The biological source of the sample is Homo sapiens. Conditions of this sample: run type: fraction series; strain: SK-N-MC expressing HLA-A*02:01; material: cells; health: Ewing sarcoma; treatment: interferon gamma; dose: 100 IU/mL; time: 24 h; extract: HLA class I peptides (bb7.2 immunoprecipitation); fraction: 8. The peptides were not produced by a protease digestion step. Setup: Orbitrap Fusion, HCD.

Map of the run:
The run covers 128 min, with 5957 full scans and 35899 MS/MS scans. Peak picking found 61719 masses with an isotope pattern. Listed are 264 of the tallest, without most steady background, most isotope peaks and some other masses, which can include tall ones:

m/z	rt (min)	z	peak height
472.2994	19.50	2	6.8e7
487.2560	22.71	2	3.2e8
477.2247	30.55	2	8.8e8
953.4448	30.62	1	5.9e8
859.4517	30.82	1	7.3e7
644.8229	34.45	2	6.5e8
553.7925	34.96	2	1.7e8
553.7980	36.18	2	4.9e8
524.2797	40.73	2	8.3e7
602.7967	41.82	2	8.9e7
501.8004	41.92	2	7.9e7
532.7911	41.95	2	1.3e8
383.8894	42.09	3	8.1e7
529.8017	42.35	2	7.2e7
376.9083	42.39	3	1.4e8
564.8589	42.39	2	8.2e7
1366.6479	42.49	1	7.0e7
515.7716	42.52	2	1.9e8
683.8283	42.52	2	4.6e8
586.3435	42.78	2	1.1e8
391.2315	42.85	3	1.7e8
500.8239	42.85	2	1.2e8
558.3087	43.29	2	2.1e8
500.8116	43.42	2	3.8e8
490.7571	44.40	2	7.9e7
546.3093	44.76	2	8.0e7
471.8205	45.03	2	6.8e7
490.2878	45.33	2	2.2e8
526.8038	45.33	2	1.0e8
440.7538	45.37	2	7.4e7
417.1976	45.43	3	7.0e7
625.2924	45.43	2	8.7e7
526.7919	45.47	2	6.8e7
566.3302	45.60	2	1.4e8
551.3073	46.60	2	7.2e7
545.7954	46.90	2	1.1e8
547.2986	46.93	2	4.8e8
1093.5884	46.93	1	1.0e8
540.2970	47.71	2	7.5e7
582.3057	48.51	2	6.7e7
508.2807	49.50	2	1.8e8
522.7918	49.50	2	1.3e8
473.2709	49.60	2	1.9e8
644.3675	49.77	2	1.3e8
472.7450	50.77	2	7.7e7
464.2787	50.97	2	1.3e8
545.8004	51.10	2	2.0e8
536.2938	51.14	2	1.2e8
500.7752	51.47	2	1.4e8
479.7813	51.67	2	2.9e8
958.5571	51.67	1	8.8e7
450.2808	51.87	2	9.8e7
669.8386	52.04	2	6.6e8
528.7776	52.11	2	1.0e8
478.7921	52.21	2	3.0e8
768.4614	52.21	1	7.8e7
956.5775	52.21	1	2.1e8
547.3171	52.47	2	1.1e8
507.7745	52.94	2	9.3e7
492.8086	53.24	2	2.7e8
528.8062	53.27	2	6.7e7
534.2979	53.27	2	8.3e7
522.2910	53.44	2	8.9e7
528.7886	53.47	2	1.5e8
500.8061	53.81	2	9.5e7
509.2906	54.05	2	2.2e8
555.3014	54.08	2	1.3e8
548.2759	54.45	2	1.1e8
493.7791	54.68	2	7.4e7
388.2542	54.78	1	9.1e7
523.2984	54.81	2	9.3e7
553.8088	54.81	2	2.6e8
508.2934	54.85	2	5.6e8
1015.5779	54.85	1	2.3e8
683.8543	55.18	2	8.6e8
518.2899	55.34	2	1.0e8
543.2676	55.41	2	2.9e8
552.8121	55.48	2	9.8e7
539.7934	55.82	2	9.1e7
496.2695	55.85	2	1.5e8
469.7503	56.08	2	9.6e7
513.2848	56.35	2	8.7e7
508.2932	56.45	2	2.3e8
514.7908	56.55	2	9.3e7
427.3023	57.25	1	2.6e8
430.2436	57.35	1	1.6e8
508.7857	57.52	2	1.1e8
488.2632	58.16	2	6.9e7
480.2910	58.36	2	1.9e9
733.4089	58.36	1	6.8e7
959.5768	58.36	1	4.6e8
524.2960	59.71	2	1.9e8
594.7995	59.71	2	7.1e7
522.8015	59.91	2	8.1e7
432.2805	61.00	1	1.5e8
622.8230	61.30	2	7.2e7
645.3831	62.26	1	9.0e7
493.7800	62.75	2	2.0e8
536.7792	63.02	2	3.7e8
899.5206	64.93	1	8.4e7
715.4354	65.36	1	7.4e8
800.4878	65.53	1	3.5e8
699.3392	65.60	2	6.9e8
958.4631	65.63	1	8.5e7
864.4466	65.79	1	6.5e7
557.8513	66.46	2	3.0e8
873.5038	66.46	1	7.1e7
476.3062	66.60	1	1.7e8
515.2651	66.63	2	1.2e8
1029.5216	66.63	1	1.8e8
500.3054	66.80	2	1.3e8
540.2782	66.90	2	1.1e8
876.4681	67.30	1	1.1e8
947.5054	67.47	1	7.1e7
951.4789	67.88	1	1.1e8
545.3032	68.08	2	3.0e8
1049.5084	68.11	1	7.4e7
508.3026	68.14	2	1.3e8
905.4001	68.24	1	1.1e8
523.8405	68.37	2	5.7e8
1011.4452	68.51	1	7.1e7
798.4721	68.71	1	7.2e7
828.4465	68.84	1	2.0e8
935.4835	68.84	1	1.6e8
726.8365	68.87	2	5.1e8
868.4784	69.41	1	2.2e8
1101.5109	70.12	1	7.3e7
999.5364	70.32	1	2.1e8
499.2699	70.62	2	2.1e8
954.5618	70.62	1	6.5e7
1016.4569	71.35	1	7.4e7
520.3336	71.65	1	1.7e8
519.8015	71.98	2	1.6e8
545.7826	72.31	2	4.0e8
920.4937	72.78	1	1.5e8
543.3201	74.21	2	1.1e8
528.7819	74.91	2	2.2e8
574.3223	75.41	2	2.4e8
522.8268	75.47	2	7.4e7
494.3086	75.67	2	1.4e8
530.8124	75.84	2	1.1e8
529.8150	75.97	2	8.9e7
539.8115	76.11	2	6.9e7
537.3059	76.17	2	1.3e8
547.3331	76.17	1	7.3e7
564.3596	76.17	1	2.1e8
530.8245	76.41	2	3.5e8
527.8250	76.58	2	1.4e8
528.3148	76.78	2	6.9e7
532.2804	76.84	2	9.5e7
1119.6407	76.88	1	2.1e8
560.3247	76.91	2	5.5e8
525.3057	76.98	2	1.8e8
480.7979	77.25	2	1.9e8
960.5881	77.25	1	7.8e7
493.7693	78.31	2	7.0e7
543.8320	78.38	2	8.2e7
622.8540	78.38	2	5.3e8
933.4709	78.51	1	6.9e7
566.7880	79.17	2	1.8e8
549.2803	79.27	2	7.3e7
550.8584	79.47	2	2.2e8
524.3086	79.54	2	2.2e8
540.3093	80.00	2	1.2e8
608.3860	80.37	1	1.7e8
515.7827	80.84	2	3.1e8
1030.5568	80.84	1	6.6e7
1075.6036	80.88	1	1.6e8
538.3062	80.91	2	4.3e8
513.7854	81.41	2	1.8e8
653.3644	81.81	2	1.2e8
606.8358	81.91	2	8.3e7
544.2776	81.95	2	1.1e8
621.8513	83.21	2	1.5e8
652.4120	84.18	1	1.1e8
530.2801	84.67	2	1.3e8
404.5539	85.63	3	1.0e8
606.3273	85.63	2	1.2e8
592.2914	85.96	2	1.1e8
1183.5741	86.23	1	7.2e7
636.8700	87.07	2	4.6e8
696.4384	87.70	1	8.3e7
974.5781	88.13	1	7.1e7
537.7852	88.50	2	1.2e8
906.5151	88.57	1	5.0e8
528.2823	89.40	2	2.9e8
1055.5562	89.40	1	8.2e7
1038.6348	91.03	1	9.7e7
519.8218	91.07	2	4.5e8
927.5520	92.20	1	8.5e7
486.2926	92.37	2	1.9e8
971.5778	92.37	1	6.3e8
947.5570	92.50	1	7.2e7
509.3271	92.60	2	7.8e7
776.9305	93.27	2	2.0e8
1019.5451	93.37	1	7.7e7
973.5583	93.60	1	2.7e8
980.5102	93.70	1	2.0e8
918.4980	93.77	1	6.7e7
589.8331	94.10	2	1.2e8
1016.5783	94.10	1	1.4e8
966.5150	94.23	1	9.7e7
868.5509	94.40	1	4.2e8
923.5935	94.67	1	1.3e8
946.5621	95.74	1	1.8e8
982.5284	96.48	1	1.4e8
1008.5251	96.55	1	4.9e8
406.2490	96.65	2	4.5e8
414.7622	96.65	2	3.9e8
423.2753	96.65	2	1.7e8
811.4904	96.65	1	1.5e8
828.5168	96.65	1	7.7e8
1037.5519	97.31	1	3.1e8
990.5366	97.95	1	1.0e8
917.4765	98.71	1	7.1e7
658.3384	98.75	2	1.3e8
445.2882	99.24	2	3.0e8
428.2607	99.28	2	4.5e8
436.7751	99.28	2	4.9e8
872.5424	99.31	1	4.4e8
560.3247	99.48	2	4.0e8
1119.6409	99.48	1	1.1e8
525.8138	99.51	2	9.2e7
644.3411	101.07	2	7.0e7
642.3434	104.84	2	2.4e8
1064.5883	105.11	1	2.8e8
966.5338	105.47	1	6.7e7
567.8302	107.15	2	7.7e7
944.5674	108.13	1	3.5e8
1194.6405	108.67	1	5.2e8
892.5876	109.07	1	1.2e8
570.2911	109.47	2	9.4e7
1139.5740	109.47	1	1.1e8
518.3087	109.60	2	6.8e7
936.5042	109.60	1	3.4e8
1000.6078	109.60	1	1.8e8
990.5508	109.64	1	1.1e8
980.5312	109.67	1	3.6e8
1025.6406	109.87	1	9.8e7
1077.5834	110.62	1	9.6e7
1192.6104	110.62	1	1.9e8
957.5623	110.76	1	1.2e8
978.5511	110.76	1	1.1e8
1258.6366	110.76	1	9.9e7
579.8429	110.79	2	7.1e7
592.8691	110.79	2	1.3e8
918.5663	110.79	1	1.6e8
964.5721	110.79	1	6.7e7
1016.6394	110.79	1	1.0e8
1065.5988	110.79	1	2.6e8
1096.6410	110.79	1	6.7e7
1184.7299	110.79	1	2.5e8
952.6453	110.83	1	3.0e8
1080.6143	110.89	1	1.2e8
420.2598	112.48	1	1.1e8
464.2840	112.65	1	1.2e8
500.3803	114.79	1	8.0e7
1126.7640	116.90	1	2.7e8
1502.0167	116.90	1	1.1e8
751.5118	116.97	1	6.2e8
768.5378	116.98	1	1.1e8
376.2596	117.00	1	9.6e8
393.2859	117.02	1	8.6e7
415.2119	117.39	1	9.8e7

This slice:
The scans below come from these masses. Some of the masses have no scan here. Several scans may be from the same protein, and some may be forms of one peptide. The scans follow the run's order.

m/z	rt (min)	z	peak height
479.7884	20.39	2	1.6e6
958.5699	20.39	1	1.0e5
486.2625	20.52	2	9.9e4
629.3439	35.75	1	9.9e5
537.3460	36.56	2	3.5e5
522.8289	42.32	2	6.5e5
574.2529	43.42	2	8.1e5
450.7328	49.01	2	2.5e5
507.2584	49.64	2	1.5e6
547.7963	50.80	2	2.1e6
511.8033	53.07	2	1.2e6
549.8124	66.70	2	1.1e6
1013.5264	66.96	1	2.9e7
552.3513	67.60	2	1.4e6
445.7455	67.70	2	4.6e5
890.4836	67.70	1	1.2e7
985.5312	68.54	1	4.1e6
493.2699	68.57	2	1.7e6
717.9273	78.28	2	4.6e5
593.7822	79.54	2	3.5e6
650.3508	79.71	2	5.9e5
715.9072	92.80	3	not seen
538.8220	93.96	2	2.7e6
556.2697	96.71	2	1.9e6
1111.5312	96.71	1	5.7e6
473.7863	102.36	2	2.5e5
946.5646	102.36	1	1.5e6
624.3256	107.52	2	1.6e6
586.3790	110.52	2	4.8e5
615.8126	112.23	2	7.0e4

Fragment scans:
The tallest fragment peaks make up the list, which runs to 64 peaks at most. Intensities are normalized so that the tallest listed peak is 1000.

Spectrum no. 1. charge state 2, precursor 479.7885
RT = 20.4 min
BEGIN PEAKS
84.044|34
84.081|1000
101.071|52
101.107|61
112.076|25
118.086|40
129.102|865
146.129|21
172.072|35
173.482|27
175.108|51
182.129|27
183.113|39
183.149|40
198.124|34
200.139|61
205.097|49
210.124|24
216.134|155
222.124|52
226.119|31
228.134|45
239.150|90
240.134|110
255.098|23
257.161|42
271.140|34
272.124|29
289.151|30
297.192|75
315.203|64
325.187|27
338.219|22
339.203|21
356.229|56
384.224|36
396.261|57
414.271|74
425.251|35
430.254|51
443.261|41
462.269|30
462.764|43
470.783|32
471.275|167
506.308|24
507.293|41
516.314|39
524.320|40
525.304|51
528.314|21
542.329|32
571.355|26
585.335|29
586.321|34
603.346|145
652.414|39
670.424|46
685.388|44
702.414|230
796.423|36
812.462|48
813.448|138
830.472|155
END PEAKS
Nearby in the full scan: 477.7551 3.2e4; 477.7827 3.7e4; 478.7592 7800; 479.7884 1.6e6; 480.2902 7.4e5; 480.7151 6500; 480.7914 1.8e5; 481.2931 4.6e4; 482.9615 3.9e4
Peak annotations: imm Q-NH3 84.044, imm K-NH3 84.081, imm Q 101.071, a1 101.107, y1 118.086, y2 175.108, b2-H2O 239.150, b2-NH3 240.134, b2 257.161, y3-H2O 271.140, y3-NH3 272.124, y3 289.151, int VSK-H2O 297.192, int VSK 315.203, b3-H2O 338.219, b3-NH3 339.203, b3 356.229, b7-NH3 2+ 384.224, int VSKV 414.271, b4-H2O 425.251, b4 443.261, parent-H2O 2+ 470.783, parent-NH3 2+ 471.275, y5 516.314, b5 571.355, y6-H2O 585.335, y6-NH3 586.321, y6 603.346, b6-H2O 652.414, b6 670.424, y7-NH3 685.388, y7 702.414, y8-H2O 812.462, y8-NH3 813.448, y8 830.472
First choice: KQVSKVNGV, 99%
From: Protein Jumonji (JARID2, Q92833)

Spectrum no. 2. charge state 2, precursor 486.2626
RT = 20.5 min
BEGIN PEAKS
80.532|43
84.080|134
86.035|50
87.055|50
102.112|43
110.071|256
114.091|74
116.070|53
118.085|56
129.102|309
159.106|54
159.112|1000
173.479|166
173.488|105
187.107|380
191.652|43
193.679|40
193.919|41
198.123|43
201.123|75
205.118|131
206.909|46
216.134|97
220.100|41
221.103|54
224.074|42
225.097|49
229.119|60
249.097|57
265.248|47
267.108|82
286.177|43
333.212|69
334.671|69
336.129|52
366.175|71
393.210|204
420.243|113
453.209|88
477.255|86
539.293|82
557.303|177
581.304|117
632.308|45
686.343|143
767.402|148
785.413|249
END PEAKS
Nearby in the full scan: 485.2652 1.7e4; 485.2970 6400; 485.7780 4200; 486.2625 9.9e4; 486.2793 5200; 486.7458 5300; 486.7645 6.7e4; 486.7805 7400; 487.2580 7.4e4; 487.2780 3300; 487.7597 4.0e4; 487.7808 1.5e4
Peak annotations: imm K-NH3 84.080, imm H 110.071, y1 118.085, a2 159.112, b2 187.107, int SK-H2O 198.123, int VE-CO 201.123, y2 205.118, int SK 216.134, int HS 225.097, int VE 229.119, int EH-H2O 249.097, int EH 267.108, b3 286.177, y3 333.212, y6-H2O 2+ 334.671, int VEH 366.175, y7 2+ 393.210, y4 420.243, int VEHS 453.209, parent-H2O 2+ 477.255, y5-H2O 539.293, y5 557.303, y6 686.343, b7 767.402, y7 785.413
First choice: SVVEHSKSV, 99%
From: Ankyrin repeat domain-containing protein 10 (ANKRD10, Q9NXR5)

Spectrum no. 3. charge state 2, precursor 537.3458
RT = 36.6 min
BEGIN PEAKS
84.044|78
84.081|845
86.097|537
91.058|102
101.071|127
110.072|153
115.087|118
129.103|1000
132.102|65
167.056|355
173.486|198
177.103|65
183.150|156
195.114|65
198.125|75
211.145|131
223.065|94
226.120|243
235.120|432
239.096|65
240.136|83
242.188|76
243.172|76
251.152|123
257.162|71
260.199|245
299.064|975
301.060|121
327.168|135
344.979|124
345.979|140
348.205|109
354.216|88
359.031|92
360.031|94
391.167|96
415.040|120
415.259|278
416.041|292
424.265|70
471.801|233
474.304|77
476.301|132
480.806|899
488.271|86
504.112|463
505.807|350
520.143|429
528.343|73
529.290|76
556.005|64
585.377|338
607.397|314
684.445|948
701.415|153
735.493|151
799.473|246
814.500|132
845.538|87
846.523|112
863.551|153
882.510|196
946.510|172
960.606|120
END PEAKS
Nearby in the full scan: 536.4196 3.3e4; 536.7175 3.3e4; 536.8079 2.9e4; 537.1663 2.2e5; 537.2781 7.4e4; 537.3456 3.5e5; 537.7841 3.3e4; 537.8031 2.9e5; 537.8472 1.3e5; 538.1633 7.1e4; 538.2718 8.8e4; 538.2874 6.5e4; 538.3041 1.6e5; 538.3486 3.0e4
Peak annotations: imm Q-NH3 84.044, imm K-NH3 84.081, imm L/I 86.097, imm Q 101.071, imm H 110.072, y1 132.102, a2 183.150, b2 211.145, y2-H2O 242.188, y2-NH3 243.172, y2 260.199, int PHL 348.205, int PQK 354.216, b8 2+ 471.801, int KPHL 476.301, y8 2+ 480.806, parent-H2O 2+ 528.343, y5 607.397, b6 701.415, y6 735.493, b7 814.500, y7-NH3 846.523, y7 863.551, y8 960.606
First choice: LPQKPHLKL, 99%
From: Activating transcription factor 7-interacting protein 1 (ATF7IP, Q6VMQ6)
Probable second peptide in the scan: KM(+15.99)DPIISRV (2+, m/z 537.80): b3 391.167, y4 474.304, y6 684.445, y7 799.473, y8 946.510

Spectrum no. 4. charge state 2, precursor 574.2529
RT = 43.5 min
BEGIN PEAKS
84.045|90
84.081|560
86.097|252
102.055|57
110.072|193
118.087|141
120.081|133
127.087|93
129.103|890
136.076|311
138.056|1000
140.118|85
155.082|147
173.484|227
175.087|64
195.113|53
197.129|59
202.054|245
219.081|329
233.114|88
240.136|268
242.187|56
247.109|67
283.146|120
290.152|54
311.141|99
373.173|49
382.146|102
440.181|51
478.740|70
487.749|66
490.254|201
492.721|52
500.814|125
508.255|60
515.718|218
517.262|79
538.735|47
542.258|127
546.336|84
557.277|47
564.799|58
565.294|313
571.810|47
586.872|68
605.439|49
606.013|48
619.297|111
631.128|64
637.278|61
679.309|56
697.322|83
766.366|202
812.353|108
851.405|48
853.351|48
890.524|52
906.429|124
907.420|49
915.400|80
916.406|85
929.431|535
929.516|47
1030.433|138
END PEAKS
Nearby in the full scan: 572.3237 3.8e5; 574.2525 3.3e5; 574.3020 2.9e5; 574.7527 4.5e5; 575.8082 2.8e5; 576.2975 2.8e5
Peak annotations: imm E-H2O 84.045, imm K-NH3 84.081, imm E 102.055, y1 118.087, imm F 120.081, imm Y 136.076, b2-CH4SO 155.082, b2 219.081, y2 233.114, int KED 373.173, b3 382.146, int YFE 440.181, y4 490.254, b8 2+ 515.718, y8 2+ 538.735, parent-CH4SO 2+ 542.258, y5 619.297, y6 766.366, b7 915.400, b7 isotope 916.406, y7 929.431, b8 1030.433
First choice: AM(+15.99)YFEKEDV, 99%
From: Large subunit GTPase 1 homolog (LSG1, Q9H089)

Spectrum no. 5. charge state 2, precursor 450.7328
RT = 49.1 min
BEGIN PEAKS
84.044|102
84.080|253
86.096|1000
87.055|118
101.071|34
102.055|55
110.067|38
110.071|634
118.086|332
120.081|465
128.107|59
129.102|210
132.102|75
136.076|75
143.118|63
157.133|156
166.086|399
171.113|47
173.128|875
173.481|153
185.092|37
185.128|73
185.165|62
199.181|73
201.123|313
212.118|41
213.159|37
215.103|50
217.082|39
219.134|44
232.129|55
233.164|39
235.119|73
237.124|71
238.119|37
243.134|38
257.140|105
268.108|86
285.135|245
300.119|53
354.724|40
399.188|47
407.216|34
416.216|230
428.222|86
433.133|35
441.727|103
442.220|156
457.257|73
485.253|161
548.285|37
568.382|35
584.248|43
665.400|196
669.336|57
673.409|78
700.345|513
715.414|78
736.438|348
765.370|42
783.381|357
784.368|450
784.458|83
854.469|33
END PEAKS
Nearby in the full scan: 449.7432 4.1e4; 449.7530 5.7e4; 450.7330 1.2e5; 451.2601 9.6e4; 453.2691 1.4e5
Peak annotations: imm L/I 86.096, imm N 87.055, imm H 110.071, y1 118.086, imm F 120.081, a2 173.128, int PS 185.092, b2 201.123, y2-NH3 215.103, y2 232.129, int HP 235.119, int FH-CO 257.140, int FH 285.135, y4-NH3 399.188, y7 2+ 407.216, y4 416.216, parent-H2O 2+ 441.727, parent-NH3 2+ 442.220, a4 457.257, b4 485.253, b6 669.336, y6 700.345, b7-H2O 765.370, b7 783.381
First choice: SLFHPSNV, 95%
From: Disintegrin and metalloproteinase domain-containing protein 17 (ADAM17, P78536)

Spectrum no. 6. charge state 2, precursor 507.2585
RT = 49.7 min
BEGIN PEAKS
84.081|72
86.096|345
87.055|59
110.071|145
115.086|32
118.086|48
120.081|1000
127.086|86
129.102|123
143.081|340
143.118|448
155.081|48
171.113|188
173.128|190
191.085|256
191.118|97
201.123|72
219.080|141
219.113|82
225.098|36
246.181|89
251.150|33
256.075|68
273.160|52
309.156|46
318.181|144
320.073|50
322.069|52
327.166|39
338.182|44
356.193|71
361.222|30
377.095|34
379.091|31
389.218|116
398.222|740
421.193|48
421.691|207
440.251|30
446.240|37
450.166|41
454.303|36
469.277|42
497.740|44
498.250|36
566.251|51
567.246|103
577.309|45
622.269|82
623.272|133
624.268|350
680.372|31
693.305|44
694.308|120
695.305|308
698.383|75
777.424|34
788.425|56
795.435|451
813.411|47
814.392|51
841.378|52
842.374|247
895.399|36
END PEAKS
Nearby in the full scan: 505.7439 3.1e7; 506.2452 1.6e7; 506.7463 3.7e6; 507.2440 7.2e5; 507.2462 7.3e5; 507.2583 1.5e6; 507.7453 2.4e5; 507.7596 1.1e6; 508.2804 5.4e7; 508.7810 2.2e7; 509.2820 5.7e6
Peak annotations: imm L/I 86.096, imm H 110.071, a2 191.085, y2-H2O 201.123, b2 219.080, int PTQ-H2O 309.156, int PTQ 327.166, y3-H2O 338.182, y3 356.193, y7-H2O 2+ 389.218, y7 2+ 398.222, int PTQL 440.251, y4 469.277, parent-H2O 2+ 498.250, int PTQLH 577.309, y6-H2O 680.372, y6 698.383, y7-H2O 777.424, y7 795.435
First choice: SMPTQLHSL, 99%
From: GDNF-inducible zinc finger protein 1 (GZF1, Q9H116)

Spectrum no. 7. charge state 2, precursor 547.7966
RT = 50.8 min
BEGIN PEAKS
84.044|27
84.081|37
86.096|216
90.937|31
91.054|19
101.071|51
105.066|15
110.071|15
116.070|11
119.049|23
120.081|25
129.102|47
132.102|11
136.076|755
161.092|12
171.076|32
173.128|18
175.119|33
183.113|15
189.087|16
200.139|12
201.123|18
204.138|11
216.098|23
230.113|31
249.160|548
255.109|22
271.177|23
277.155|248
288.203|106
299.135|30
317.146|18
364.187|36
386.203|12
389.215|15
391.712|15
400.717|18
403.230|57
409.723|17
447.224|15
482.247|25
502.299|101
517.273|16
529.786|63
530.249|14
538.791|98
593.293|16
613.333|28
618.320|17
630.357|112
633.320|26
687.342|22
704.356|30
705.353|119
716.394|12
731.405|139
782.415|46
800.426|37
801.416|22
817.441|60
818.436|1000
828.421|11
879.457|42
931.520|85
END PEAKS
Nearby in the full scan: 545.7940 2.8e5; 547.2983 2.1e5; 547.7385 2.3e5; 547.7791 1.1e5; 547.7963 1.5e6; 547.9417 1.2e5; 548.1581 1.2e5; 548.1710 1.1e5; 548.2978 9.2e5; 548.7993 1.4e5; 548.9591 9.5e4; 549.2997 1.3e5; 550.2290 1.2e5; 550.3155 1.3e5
Peak annotations: imm Q-NH3 84.044, imm L/I 86.096, imm Q 101.071, y1 132.102, imm Y 136.076, int ST-CO 161.092, int ST-H2O 171.076, int LS-CO 173.128, int LS-H2O 183.113, int ST 189.087, int LS 201.123, int TQ 230.113, a2 249.160, y2-NH3 271.177, b2 277.155, y2 288.203, int STQ-H2O 299.135, int STQ 317.146, b3 364.187, y3-NH3 386.203, y7-H2O 2+ 400.717, y3 403.230, y7 2+ 409.723, b4-H2O 447.224, b8 2+ 482.247, y4 502.299, parent-H2O 2+ 538.791, b5 593.293, y5-NH3 613.333, y5 630.357, y6 731.405, y7-H2O 800.426, y7-NH3 801.416, y7 818.436, y8 931.520
First choice: YLSTQVDRL, 99%
From: Acetyl-coenzyme A transporter 1 (SLC33A1, O00400)

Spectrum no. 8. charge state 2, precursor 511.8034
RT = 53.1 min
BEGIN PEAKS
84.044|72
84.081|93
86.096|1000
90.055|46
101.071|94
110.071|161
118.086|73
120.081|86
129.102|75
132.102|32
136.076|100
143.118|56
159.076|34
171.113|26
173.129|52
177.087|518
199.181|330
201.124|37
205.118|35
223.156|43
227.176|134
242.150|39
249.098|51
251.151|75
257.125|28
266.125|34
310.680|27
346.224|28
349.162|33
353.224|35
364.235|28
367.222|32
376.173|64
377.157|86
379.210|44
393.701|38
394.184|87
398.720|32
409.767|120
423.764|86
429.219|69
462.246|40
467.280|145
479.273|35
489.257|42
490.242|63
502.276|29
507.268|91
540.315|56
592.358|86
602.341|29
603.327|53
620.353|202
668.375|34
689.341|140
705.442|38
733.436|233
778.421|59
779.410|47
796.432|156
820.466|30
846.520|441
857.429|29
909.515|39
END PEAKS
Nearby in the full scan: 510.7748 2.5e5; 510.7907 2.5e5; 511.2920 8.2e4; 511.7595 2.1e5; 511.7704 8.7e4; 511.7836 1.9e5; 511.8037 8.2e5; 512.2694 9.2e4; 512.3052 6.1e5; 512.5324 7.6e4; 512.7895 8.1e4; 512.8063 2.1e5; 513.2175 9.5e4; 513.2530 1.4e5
Peak annotations: imm Q-NH3 84.044, imm L/I 86.096, y1 90.055, imm Q 101.071, imm H 110.071, y2-H2O 159.076, int IS-CO 173.129, y2 177.087, a2 199.181, int IS 201.124, int HL-CO 223.156, b2 227.176, int LQ 242.150, int HL 251.151, int QQ 257.125, int QH 266.125, b5 2+ 310.680, int HLI 364.235, b6 2+ 367.222, int QHL 379.210, int QQH 394.184, y7 2+ 398.720, b7 2+ 423.764, b8 2+ 467.280, int LQQH 507.268, y5 540.315, a5 592.358, b5-H2O 602.341, b5-NH3 603.327, b5 620.353, y6 668.375, a6 705.442, b6 733.436, y7-H2O 778.421, y7-NH3 779.410, y7 796.432, b7 846.520, y8 909.515
First choice: LLQQHLISA, 99%
From: DNA-binding protein RFX5 (RFX5, P48382)

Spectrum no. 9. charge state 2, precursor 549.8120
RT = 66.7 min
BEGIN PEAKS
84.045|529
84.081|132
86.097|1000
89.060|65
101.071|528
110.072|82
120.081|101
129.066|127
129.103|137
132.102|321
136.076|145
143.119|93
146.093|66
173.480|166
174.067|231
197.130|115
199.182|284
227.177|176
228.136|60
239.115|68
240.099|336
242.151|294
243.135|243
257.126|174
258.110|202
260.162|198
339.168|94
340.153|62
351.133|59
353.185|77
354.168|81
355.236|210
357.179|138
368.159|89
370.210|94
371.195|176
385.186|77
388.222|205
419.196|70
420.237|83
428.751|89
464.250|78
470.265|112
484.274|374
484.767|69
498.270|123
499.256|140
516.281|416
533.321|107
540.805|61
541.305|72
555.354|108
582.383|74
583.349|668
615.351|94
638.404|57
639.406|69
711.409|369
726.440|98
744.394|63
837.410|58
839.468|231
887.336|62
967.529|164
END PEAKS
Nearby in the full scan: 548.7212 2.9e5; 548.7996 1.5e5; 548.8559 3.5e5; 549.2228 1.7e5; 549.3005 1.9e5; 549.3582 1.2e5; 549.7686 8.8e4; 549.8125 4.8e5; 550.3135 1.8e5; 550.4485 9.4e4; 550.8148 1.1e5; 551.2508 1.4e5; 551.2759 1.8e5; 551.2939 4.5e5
Peak annotations: imm E-H2O 84.045, imm L/I 86.097, imm Q 101.071, y1 132.102, a2 199.182, b2 227.177, int VQ 228.136, int QE-H2O 240.099, y2-H2O 242.151, y2-NH3 243.135, int QQ 257.126, int QE 258.110, y2 260.162, int QEV-H2O 339.168, b3 355.236, int QEV 357.179, y3-H2O 370.210, y3-NH3 371.195, int QQQ 385.186, y3 388.222, int LQEV 470.265, y4-H2O 498.270, y4-NH3 499.256, y4 516.281, parent-H2O 2+ 540.805, parent-NH3 2+ 541.305, a5 555.354, b5 583.349, y5 615.351, b6 711.409, y6 744.394, b7 839.468, b8 967.529
First choice: LLQEVQQQL, 99%
From: Tektin-2 (TEKT2, Q9UIF3)

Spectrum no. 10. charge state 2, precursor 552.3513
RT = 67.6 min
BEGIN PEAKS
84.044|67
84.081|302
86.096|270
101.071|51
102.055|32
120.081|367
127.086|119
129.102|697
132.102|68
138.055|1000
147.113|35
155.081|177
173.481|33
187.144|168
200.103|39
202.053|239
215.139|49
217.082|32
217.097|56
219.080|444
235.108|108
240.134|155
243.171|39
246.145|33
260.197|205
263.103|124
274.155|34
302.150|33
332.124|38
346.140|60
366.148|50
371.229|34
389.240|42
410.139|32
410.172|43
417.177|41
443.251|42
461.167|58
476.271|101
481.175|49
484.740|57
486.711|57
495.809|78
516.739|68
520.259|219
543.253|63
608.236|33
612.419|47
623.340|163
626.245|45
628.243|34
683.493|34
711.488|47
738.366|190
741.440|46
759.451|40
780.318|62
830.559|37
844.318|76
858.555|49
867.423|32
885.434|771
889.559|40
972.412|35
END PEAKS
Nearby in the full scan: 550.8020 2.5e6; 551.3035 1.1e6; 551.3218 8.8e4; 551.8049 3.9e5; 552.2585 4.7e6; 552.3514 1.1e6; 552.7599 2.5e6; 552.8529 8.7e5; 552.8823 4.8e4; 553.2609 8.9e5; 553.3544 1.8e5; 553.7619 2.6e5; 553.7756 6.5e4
Peak annotations: imm K-NH3 84.081, imm L/I 86.096, imm F 120.081, y1 132.102, a2 187.144, b2 215.139, y2 246.145, b5 612.419, a6 683.493, b6 711.488, y6-NH3 759.451, a7 830.559, b7 858.555, y7 889.559
First choice: TLIRKVFNL, 90%
From: Zinc finger protein AEBP2 (AEBP2, Q6ZN18)
Probable second peptide in the scan: AM(+15.99)FDFSEKL (2+, m/z 552.26): b2 219.080, y2 260.197, b3 366.148, y3 389.240, y4 476.271, b4 481.175, y5 623.340, b5 628.243, y6 738.366, b7 844.318, y7 885.434, b8 972.412

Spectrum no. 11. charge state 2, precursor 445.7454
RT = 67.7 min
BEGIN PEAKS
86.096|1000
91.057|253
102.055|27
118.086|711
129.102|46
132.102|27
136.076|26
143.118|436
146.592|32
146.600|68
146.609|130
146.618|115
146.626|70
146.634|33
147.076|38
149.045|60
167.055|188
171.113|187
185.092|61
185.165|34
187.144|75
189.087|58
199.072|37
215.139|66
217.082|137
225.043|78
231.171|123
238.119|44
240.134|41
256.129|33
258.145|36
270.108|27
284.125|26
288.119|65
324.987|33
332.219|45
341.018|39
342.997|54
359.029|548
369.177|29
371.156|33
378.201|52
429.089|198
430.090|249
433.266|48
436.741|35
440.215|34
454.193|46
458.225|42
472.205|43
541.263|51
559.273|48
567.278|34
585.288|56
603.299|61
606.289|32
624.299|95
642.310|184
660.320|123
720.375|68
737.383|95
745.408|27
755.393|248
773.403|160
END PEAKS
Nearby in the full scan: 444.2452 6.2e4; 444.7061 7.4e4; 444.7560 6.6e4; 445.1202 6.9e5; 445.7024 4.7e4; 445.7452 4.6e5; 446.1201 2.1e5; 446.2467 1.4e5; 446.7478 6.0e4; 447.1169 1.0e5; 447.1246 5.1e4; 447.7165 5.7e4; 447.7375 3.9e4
Peak annotations: imm L/I 86.096, imm E 102.055, y1 118.086, a2 143.118, b2 171.113, int TL-CO 187.144, int SE-CO 189.087, int SE-H2O 199.072, int TL 215.139, int SE 217.082, y2 231.171, b3-H2O 240.134, b3 258.145, int SEA-H2O 270.108, int SEA 288.119, y3 332.219, b4-H2O 369.177, y4 433.266, parent-H2O 2+ 436.741, b5-H2O 440.215, b5 458.225, b6-H2O 541.263, b6 559.273, b7-H2O 642.310, b7 660.320, y7 720.375, a8 745.408, b8-H2O 755.393, b8 773.403
First choice: GLSEATTLV, 99%
From: Immunoglobulin superfamily member 10 (IGSF10, Q6WRI0)

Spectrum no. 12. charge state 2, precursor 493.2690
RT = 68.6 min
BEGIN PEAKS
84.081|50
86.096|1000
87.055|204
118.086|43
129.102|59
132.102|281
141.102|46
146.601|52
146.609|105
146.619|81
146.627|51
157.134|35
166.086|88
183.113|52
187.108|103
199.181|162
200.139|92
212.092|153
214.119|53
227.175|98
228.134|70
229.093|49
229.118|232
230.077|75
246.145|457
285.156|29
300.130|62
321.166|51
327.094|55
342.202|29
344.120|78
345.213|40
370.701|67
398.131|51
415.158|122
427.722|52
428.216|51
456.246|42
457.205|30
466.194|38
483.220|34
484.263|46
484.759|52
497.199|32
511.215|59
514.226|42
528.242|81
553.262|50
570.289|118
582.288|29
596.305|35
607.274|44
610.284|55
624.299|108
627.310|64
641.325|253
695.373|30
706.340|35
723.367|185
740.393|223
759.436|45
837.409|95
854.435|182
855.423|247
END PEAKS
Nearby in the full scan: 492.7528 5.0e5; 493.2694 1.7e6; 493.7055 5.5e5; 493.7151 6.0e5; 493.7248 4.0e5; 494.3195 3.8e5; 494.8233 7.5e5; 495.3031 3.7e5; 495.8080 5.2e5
Peak annotations: imm L/I 86.096, imm N 87.055, y1 132.102, a2 199.181, int VN 214.119, b2 227.175, y2-H2O 228.134, int NN 229.093, y2-NH3 229.118, int DN 230.077, y2 246.145, int NAV 285.156, int NNA 300.130, b3 342.202, int DNN 344.120, y3 345.213, int DNNA 415.158, b4 456.246, int LDNN 457.205, parent-H2O 2+ 484.263, parent-NH3 2+ 484.759, b5-NH3 553.262, b5 570.289, b6-NH3 624.299, y6-NH3 627.310, b6 641.325, b7-NH3 723.367, b7 740.393, b8-NH3 837.409, b8 854.435, y8-NH3 855.423
First choice: ILDNNAVNL, 99%
From: Transmembrane protein 19 (TMEM19, Q96HH6)

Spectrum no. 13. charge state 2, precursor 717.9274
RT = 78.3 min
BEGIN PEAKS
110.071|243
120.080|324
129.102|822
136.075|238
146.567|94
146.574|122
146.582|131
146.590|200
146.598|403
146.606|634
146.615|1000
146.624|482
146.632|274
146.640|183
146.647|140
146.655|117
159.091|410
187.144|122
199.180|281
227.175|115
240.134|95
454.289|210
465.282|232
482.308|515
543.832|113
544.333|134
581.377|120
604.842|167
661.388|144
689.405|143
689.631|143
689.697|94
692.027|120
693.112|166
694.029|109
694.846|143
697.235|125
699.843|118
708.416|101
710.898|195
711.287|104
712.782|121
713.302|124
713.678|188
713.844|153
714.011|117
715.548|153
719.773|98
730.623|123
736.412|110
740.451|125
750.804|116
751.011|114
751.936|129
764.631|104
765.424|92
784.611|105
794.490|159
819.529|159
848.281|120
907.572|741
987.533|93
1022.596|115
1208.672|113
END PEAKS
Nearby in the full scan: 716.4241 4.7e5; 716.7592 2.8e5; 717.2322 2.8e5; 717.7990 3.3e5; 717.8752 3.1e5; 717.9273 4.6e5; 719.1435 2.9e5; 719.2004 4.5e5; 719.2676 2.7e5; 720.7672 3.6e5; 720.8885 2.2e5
Peak annotations: imm W 159.091, a2 199.180, b2 227.175, y8 2+ 454.289, y4-NH3 465.282, y4 482.308, y5 581.377, y10 2+ 604.842, y11 2+ 661.388, y8 907.572, y9 1022.596, y10 1208.672
First choice: LLWDPTKVPPRL, 99%
From: Flavin reductase (NADPH) (BLVRB, P30043)

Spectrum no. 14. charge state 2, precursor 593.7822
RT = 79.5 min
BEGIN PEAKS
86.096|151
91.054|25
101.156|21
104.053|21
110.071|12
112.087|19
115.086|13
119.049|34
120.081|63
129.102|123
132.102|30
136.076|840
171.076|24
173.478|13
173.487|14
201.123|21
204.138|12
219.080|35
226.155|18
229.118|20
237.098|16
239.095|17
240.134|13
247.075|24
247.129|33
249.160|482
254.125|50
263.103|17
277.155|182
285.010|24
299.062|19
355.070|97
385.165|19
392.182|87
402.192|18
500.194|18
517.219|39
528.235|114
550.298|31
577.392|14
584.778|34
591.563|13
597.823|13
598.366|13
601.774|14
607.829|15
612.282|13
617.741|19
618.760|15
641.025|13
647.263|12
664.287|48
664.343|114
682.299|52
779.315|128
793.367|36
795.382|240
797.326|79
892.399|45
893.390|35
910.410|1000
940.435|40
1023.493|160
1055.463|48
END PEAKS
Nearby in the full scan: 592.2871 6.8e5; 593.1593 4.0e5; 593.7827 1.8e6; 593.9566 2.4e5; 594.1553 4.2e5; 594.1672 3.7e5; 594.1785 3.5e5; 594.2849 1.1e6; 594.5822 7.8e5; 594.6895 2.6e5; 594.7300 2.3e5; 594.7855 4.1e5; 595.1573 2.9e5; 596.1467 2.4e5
Peak annotations: imm L/I 86.096, imm M 104.053, imm R-NH3 112.087, imm F 120.081, y1 132.102, imm Y 136.076, int DM-CO 219.080, y2-H2O 229.118, int DM 247.075, y2 247.129, a2 249.160, int FD 263.103, b2 277.155, b3 392.182, int MNR 402.192, int DMNR 517.219, b8 2+ 528.235, y4 550.298, parent-H2O 2+ 584.778, y5 664.343, b6 793.367, y6 795.382, y7-H2O 892.399, y7-NH3 893.390, y7 910.410, b7 940.435, y8 1023.493, b8 1055.463
First choice: YLDMNRFDL, 99%
From: Vacuolar protein sorting-associated protein 18 homolog (VPS18, Q9P253)

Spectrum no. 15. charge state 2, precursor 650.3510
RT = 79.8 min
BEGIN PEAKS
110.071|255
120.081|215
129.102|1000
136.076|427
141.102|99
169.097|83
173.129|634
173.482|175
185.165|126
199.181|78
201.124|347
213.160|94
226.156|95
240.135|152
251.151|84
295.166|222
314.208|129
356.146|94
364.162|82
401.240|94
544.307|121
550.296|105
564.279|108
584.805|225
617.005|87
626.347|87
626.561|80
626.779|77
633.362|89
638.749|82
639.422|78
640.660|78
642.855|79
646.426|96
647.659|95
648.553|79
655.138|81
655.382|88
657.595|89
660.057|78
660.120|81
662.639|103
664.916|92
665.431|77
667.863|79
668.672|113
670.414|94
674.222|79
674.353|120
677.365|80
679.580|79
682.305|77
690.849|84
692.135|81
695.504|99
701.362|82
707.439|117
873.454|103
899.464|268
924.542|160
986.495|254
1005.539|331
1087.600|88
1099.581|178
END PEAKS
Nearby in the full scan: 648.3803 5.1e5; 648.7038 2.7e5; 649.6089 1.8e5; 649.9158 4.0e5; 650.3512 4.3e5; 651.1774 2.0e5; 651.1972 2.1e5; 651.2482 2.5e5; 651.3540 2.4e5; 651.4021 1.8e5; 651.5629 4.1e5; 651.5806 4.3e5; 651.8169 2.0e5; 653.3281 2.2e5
Peak annotations: imm H 110.071, imm Y 136.076, a2 173.129, b2 201.124, y2 295.166, b3 314.208, int PEH 364.162, b4 401.240, y9 2+ 550.296, b10 2+ 584.805, y7 899.464, y8 986.495, b9 1005.539, y9 1099.581
First choice: SLLSPEHLQYL, 99%
From: Xaa-Pro aminopeptidase 2 (XPNPEP2, O43895)

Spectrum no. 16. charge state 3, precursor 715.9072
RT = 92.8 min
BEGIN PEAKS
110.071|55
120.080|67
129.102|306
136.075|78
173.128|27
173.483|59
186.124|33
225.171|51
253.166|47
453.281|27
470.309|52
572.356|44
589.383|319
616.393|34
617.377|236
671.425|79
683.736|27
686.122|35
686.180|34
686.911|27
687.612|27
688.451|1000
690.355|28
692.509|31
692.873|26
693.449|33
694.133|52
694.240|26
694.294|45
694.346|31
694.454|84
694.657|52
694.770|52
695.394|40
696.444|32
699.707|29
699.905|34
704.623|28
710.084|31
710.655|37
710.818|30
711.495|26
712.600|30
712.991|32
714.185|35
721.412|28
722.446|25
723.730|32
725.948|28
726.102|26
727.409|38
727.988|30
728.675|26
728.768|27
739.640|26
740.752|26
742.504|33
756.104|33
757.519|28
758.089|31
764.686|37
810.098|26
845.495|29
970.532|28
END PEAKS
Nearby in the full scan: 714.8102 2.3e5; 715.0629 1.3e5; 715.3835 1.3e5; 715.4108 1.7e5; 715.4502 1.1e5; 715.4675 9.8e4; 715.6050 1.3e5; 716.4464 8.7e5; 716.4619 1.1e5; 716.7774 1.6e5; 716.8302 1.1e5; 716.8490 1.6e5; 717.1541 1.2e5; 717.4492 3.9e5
Peak annotations: none made
First choice: none found

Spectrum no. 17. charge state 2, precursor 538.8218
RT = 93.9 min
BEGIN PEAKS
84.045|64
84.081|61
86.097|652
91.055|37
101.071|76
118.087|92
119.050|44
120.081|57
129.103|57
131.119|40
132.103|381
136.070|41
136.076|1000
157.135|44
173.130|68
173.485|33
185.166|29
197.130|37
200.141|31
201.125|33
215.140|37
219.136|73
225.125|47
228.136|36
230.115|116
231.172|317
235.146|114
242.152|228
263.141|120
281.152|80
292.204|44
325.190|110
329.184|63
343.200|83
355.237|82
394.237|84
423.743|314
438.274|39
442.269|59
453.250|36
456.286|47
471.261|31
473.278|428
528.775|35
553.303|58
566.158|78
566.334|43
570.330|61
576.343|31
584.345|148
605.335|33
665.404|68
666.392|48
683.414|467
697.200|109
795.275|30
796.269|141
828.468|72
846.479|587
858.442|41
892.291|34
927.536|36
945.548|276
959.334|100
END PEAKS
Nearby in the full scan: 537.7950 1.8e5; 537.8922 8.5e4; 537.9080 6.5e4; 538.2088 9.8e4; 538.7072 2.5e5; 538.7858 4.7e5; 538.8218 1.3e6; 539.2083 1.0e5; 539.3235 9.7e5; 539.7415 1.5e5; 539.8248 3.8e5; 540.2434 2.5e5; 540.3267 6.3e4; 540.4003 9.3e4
Peak annotations: imm Q-NH3 84.045, imm L/I 86.097, imm Q 101.071, y1 132.103, imm Y 136.076, b2-H2O 197.130, int QV-CO 200.141, b2 215.140, int QV 228.136, y2 231.172, int YV-CO 235.146, int LQ 242.152, int YV 263.141, int ILQ 355.237, y3 394.237, b4-H2O 438.274, b4 456.286, b6-H2O 665.404, b6-NH3 666.392, b6 683.414, b7-H2O 828.468, b7 846.479, b8-H2O 927.536, b8 945.548
First choice: TILQVQYVL, 75%; TILQQVYVL, 10%; anything else, 15%
The peaks leave doubt about the order of one residue pair.
From: Caprin-2 (CAPRIN2, Q6IMN6), if the peptide is right

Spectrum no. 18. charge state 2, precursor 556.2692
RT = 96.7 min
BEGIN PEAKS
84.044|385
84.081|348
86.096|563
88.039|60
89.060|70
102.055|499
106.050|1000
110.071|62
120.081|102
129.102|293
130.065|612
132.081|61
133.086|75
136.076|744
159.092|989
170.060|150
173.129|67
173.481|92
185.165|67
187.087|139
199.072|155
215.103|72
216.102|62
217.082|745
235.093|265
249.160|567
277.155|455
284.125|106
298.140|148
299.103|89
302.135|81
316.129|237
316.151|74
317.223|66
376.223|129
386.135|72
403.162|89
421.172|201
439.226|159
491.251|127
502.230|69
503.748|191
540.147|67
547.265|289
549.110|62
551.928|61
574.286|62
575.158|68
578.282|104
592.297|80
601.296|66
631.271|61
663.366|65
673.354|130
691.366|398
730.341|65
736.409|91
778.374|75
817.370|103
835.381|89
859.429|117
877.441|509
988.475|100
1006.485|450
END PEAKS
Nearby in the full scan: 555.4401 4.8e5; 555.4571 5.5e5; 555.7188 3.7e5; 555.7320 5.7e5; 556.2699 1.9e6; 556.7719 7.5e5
Peak annotations: imm E-H2O 84.044, imm L/I 86.096, y1-H2O 88.039, imm E 102.055, y1 106.050, imm Y 136.076, imm W 159.092, int VD 215.103, y2-H2O 217.082, y2 235.093, a2 249.160, b2 277.155, int VDS-H2O 284.125, int DSL-H2O 298.140, int VDS 302.135, int WE 316.129, int DSL 316.151, b3 376.223, y3-H2O 403.162, y3 421.172, b4 491.251, int DSLW 502.230, parent-H2O 2+ 547.265, b5 578.282, b6-H2O 673.354, b6 691.366, y7-H2O 817.370, y7 835.381, b7-H2O 859.429, b7 877.441, b8-H2O 988.475, b8 1006.485
First choice: YLVDSLWES, 99%
From: Cohesin subunit SA-1 (STAG1, Q8WVM7)

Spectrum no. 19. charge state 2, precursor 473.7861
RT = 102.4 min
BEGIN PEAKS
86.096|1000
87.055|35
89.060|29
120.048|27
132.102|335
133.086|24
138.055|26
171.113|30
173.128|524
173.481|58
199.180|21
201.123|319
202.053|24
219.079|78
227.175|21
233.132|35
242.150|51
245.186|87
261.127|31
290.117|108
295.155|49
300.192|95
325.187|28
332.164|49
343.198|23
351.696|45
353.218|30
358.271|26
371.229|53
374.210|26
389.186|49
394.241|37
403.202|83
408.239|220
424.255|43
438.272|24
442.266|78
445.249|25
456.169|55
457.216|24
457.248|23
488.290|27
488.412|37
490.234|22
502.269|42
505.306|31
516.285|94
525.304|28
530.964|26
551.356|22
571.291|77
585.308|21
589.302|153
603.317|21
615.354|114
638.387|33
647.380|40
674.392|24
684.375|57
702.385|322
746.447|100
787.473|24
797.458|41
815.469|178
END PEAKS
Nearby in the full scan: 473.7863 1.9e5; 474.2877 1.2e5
Peak annotations: imm L/I 86.096, y1 132.102, int VA 171.113, a2 173.128, b2 201.123, int AM(+15.99) 219.079, y2-H2O 227.175, int M(+15.99)L-CO 233.132, int VAA 242.150, y2 245.186, int M(+15.99)L 261.127, int AAM(+15.99) 290.117, b3 300.192, int AM(+15.99)L 332.164, b4-H2O 353.218, y3 358.271, b4 371.229, int M(+15.99)LL 374.210, int VAAM(+15.99) 389.186, int AAM(+15.99)L 403.202, b5-H2O 424.255, b5 442.266, int AM(+15.99)LL 445.249, y4 505.306, b6-CH4SO 525.304, b6-H2O 571.291, b6 589.302, b7-CH4SO 638.387, y6 647.380, a7 674.392, b7-H2O 684.375, b7 702.385, y7 746.447, a8 787.473, b8-H2O 797.458, b8 815.469
First choice: SLVAAM(+15.99)LLL, 99%
From: Endoplasmic reticulum chaperone BiP (HSPA5, P11021)

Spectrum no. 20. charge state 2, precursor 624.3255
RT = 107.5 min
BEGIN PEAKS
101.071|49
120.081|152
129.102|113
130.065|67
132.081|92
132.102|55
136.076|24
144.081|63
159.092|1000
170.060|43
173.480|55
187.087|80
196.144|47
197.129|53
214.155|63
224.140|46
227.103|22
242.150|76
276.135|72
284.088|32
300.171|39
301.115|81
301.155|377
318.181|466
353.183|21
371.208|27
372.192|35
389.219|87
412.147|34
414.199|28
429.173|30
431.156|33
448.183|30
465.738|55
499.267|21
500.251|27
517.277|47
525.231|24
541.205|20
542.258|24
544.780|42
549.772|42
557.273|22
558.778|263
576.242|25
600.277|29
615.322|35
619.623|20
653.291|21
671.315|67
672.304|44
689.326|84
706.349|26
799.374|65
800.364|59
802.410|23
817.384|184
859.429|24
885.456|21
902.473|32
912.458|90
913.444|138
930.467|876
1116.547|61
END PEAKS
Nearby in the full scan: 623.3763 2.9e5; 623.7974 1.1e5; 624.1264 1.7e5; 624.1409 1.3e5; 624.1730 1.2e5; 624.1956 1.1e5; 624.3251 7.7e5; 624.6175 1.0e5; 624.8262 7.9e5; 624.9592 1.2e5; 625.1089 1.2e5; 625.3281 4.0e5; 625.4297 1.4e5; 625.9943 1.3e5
Peak annotations: a1 101.071, imm F 120.081, y1 132.102, imm W 159.092, a2 214.155, b2-H2O 224.140, b2 242.150, int FQ 276.135, y2-H2O 300.171, int QGD 301.115, y2 318.181, b3-H2O 371.208, b3-NH3 372.192, b3 389.219, int GDQI 414.199, int QGDQ 429.173, int FQGD 448.183, b4-H2O 499.267, b4-NH3 500.251, b4 517.277, b5-NH3 557.273, parent-H2O 2+ 615.322, b6-H2O 671.315, b6-NH3 672.304, b6 689.326, b7-H2O 799.374, b7-NH3 800.364, b7 817.384, y7 859.429, a8 902.473, b8-H2O 912.458, b8-NH3 913.444, b8 930.467, b9 1116.547
First choice: QLFQGDQIWL, 99%
From: Caprin-2 (CAPRIN2, Q6IMN6)

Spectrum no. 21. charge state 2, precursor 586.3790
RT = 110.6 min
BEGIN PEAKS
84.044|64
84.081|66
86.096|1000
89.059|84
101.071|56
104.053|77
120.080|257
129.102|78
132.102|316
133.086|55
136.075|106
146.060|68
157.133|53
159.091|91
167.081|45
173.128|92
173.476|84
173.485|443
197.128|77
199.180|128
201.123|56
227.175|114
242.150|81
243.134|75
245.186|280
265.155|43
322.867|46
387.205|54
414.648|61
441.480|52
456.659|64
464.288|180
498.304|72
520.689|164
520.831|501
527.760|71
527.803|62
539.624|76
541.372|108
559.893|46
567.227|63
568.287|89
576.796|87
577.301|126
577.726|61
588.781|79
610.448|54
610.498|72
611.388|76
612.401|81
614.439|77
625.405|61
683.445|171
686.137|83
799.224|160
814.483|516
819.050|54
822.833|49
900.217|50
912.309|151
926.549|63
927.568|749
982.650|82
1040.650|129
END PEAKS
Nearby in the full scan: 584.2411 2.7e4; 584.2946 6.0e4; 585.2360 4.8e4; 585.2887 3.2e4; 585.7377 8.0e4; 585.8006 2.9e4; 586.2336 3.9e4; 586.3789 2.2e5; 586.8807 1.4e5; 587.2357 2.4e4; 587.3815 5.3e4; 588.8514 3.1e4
Compared with scan 19, this peptide measures about 225.19 Da heavier. The peaks in common include that scan's y1 and y2. Shifted by that mass: scan 19's b6 to 814.483 (b8 here), b7 to 927.568 (b9 here), b8 to 1040.650 (b10 here).
Peak annotations: imm K-NH3 84.081, imm L/I 86.096, imm M 104.053, y1 132.102, int LS-CO 173.128, int LS 201.123, y2-H2O 227.175, int VAA 242.150, y2 245.186, int AAML 387.205, b9 2+ 464.288, b10 2+ 520.831, b5 541.372, b6 612.401, b7 683.445, b8 814.483, b9 927.568, b10 1040.650
First choice: KLSLVAAMLLL, 99%
From: Endoplasmic reticulum chaperone BiP (HSPA5, P11021)

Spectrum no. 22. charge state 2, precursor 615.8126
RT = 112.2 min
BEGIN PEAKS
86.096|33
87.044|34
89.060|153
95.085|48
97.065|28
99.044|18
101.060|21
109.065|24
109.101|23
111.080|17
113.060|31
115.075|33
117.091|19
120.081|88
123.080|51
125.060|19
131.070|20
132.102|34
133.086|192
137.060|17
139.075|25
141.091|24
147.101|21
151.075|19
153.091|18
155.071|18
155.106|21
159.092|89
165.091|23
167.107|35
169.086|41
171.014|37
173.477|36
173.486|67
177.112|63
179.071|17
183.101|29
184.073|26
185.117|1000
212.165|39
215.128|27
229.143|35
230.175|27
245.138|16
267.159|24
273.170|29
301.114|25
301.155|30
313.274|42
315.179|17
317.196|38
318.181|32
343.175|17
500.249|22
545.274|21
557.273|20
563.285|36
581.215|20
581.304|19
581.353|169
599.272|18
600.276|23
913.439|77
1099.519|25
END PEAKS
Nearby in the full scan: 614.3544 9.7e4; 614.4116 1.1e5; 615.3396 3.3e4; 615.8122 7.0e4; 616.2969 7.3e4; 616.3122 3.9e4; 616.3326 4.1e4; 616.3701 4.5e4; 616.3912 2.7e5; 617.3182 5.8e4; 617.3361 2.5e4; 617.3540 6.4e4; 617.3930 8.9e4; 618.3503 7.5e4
Against scan 20, the neutral mass is about 17.03 Da lighter. Shared peaks include that scan's y1 and y2. Shifted by that mass: that scan's b4 to 500.249, b8 to 913.439, b9 to 1099.519.
Peak annotations: imm L/I 86.096, imm F 120.081, y1 132.102, imm W 159.092, y2 318.181, b4 500.249, b5 557.273, b8 913.439, b9 1099.519
First choice: (-17.03)-QLFQGDQIWL, 90%
From: Caprin-2 (CAPRIN2, Q6IMN6)

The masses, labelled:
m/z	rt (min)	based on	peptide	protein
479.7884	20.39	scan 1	KQVSKVNGV	JARID2
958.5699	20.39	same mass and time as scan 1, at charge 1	KQVSKVNGV	JARID2
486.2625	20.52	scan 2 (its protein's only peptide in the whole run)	SVVEHSKSV	ANKRD10 (rests on one peptide)
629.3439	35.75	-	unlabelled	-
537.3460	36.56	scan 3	LPQKPHLKL	ATF7IP
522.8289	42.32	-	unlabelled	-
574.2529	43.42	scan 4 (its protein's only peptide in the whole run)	AM(+15.99)YFEKEDV	LSG1 (rests on one peptide)
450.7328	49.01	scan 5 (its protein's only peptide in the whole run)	SLFHPSNV	ADAM17 (rests on one peptide)
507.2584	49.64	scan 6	SMPTQLHSL	GZF1
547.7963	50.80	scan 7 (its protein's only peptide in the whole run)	YLSTQVDRL	SLC33A1 (rests on one peptide)
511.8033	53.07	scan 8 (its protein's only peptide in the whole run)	LLQQHLISA	RFX5 (rests on one peptide)
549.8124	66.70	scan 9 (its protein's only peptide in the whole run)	LLQEVQQQL	TEKT2 (rests on one peptide)
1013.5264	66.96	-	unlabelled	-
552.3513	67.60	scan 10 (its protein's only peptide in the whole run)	TLIRKVFNL	AEBP2 (rests on one peptide)
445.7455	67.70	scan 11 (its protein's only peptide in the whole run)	GLSEATTLV	IGSF10 (rests on one peptide)
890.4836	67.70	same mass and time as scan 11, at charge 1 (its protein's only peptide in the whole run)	GLSEATTLV	IGSF10 (rests on one peptide)
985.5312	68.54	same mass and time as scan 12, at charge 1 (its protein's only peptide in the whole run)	ILDNNAVNL	TMEM19 (rests on one peptide)
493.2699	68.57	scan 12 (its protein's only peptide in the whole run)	ILDNNAVNL	TMEM19 (rests on one peptide)
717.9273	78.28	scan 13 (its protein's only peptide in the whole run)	LLWDPTKVPPRL	BLVRB (rests on one peptide)
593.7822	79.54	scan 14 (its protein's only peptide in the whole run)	YLDMNRFDL	VPS18 (rests on one peptide)
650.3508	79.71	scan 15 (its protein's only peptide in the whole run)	SLLSPEHLQYL	XPNPEP2 (rests on one peptide)
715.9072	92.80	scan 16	unlabelled	-
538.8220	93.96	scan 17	TILQVQYVL (uncertain)	CAPRIN2, if the peptide is right
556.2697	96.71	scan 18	YLVDSLWES	STAG1
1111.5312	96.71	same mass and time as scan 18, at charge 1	YLVDSLWES	STAG1
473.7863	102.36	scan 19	SLVAAM(+15.99)LLL	HSPA5
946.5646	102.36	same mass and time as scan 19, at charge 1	SLVAAM(+15.99)LLL	HSPA5
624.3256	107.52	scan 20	QLFQGDQIWL	CAPRIN2
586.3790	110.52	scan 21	KLSLVAAMLLL	HSPA5
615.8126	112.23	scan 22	(-17.03)-QLFQGDQIWL	CAPRIN2

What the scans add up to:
- Scans 19 and 21: 2 peptides of Endoplasmic reticulum chaperone BiP (HSPA5, P11021). These scans cover residues 2-12 of its 654 residues.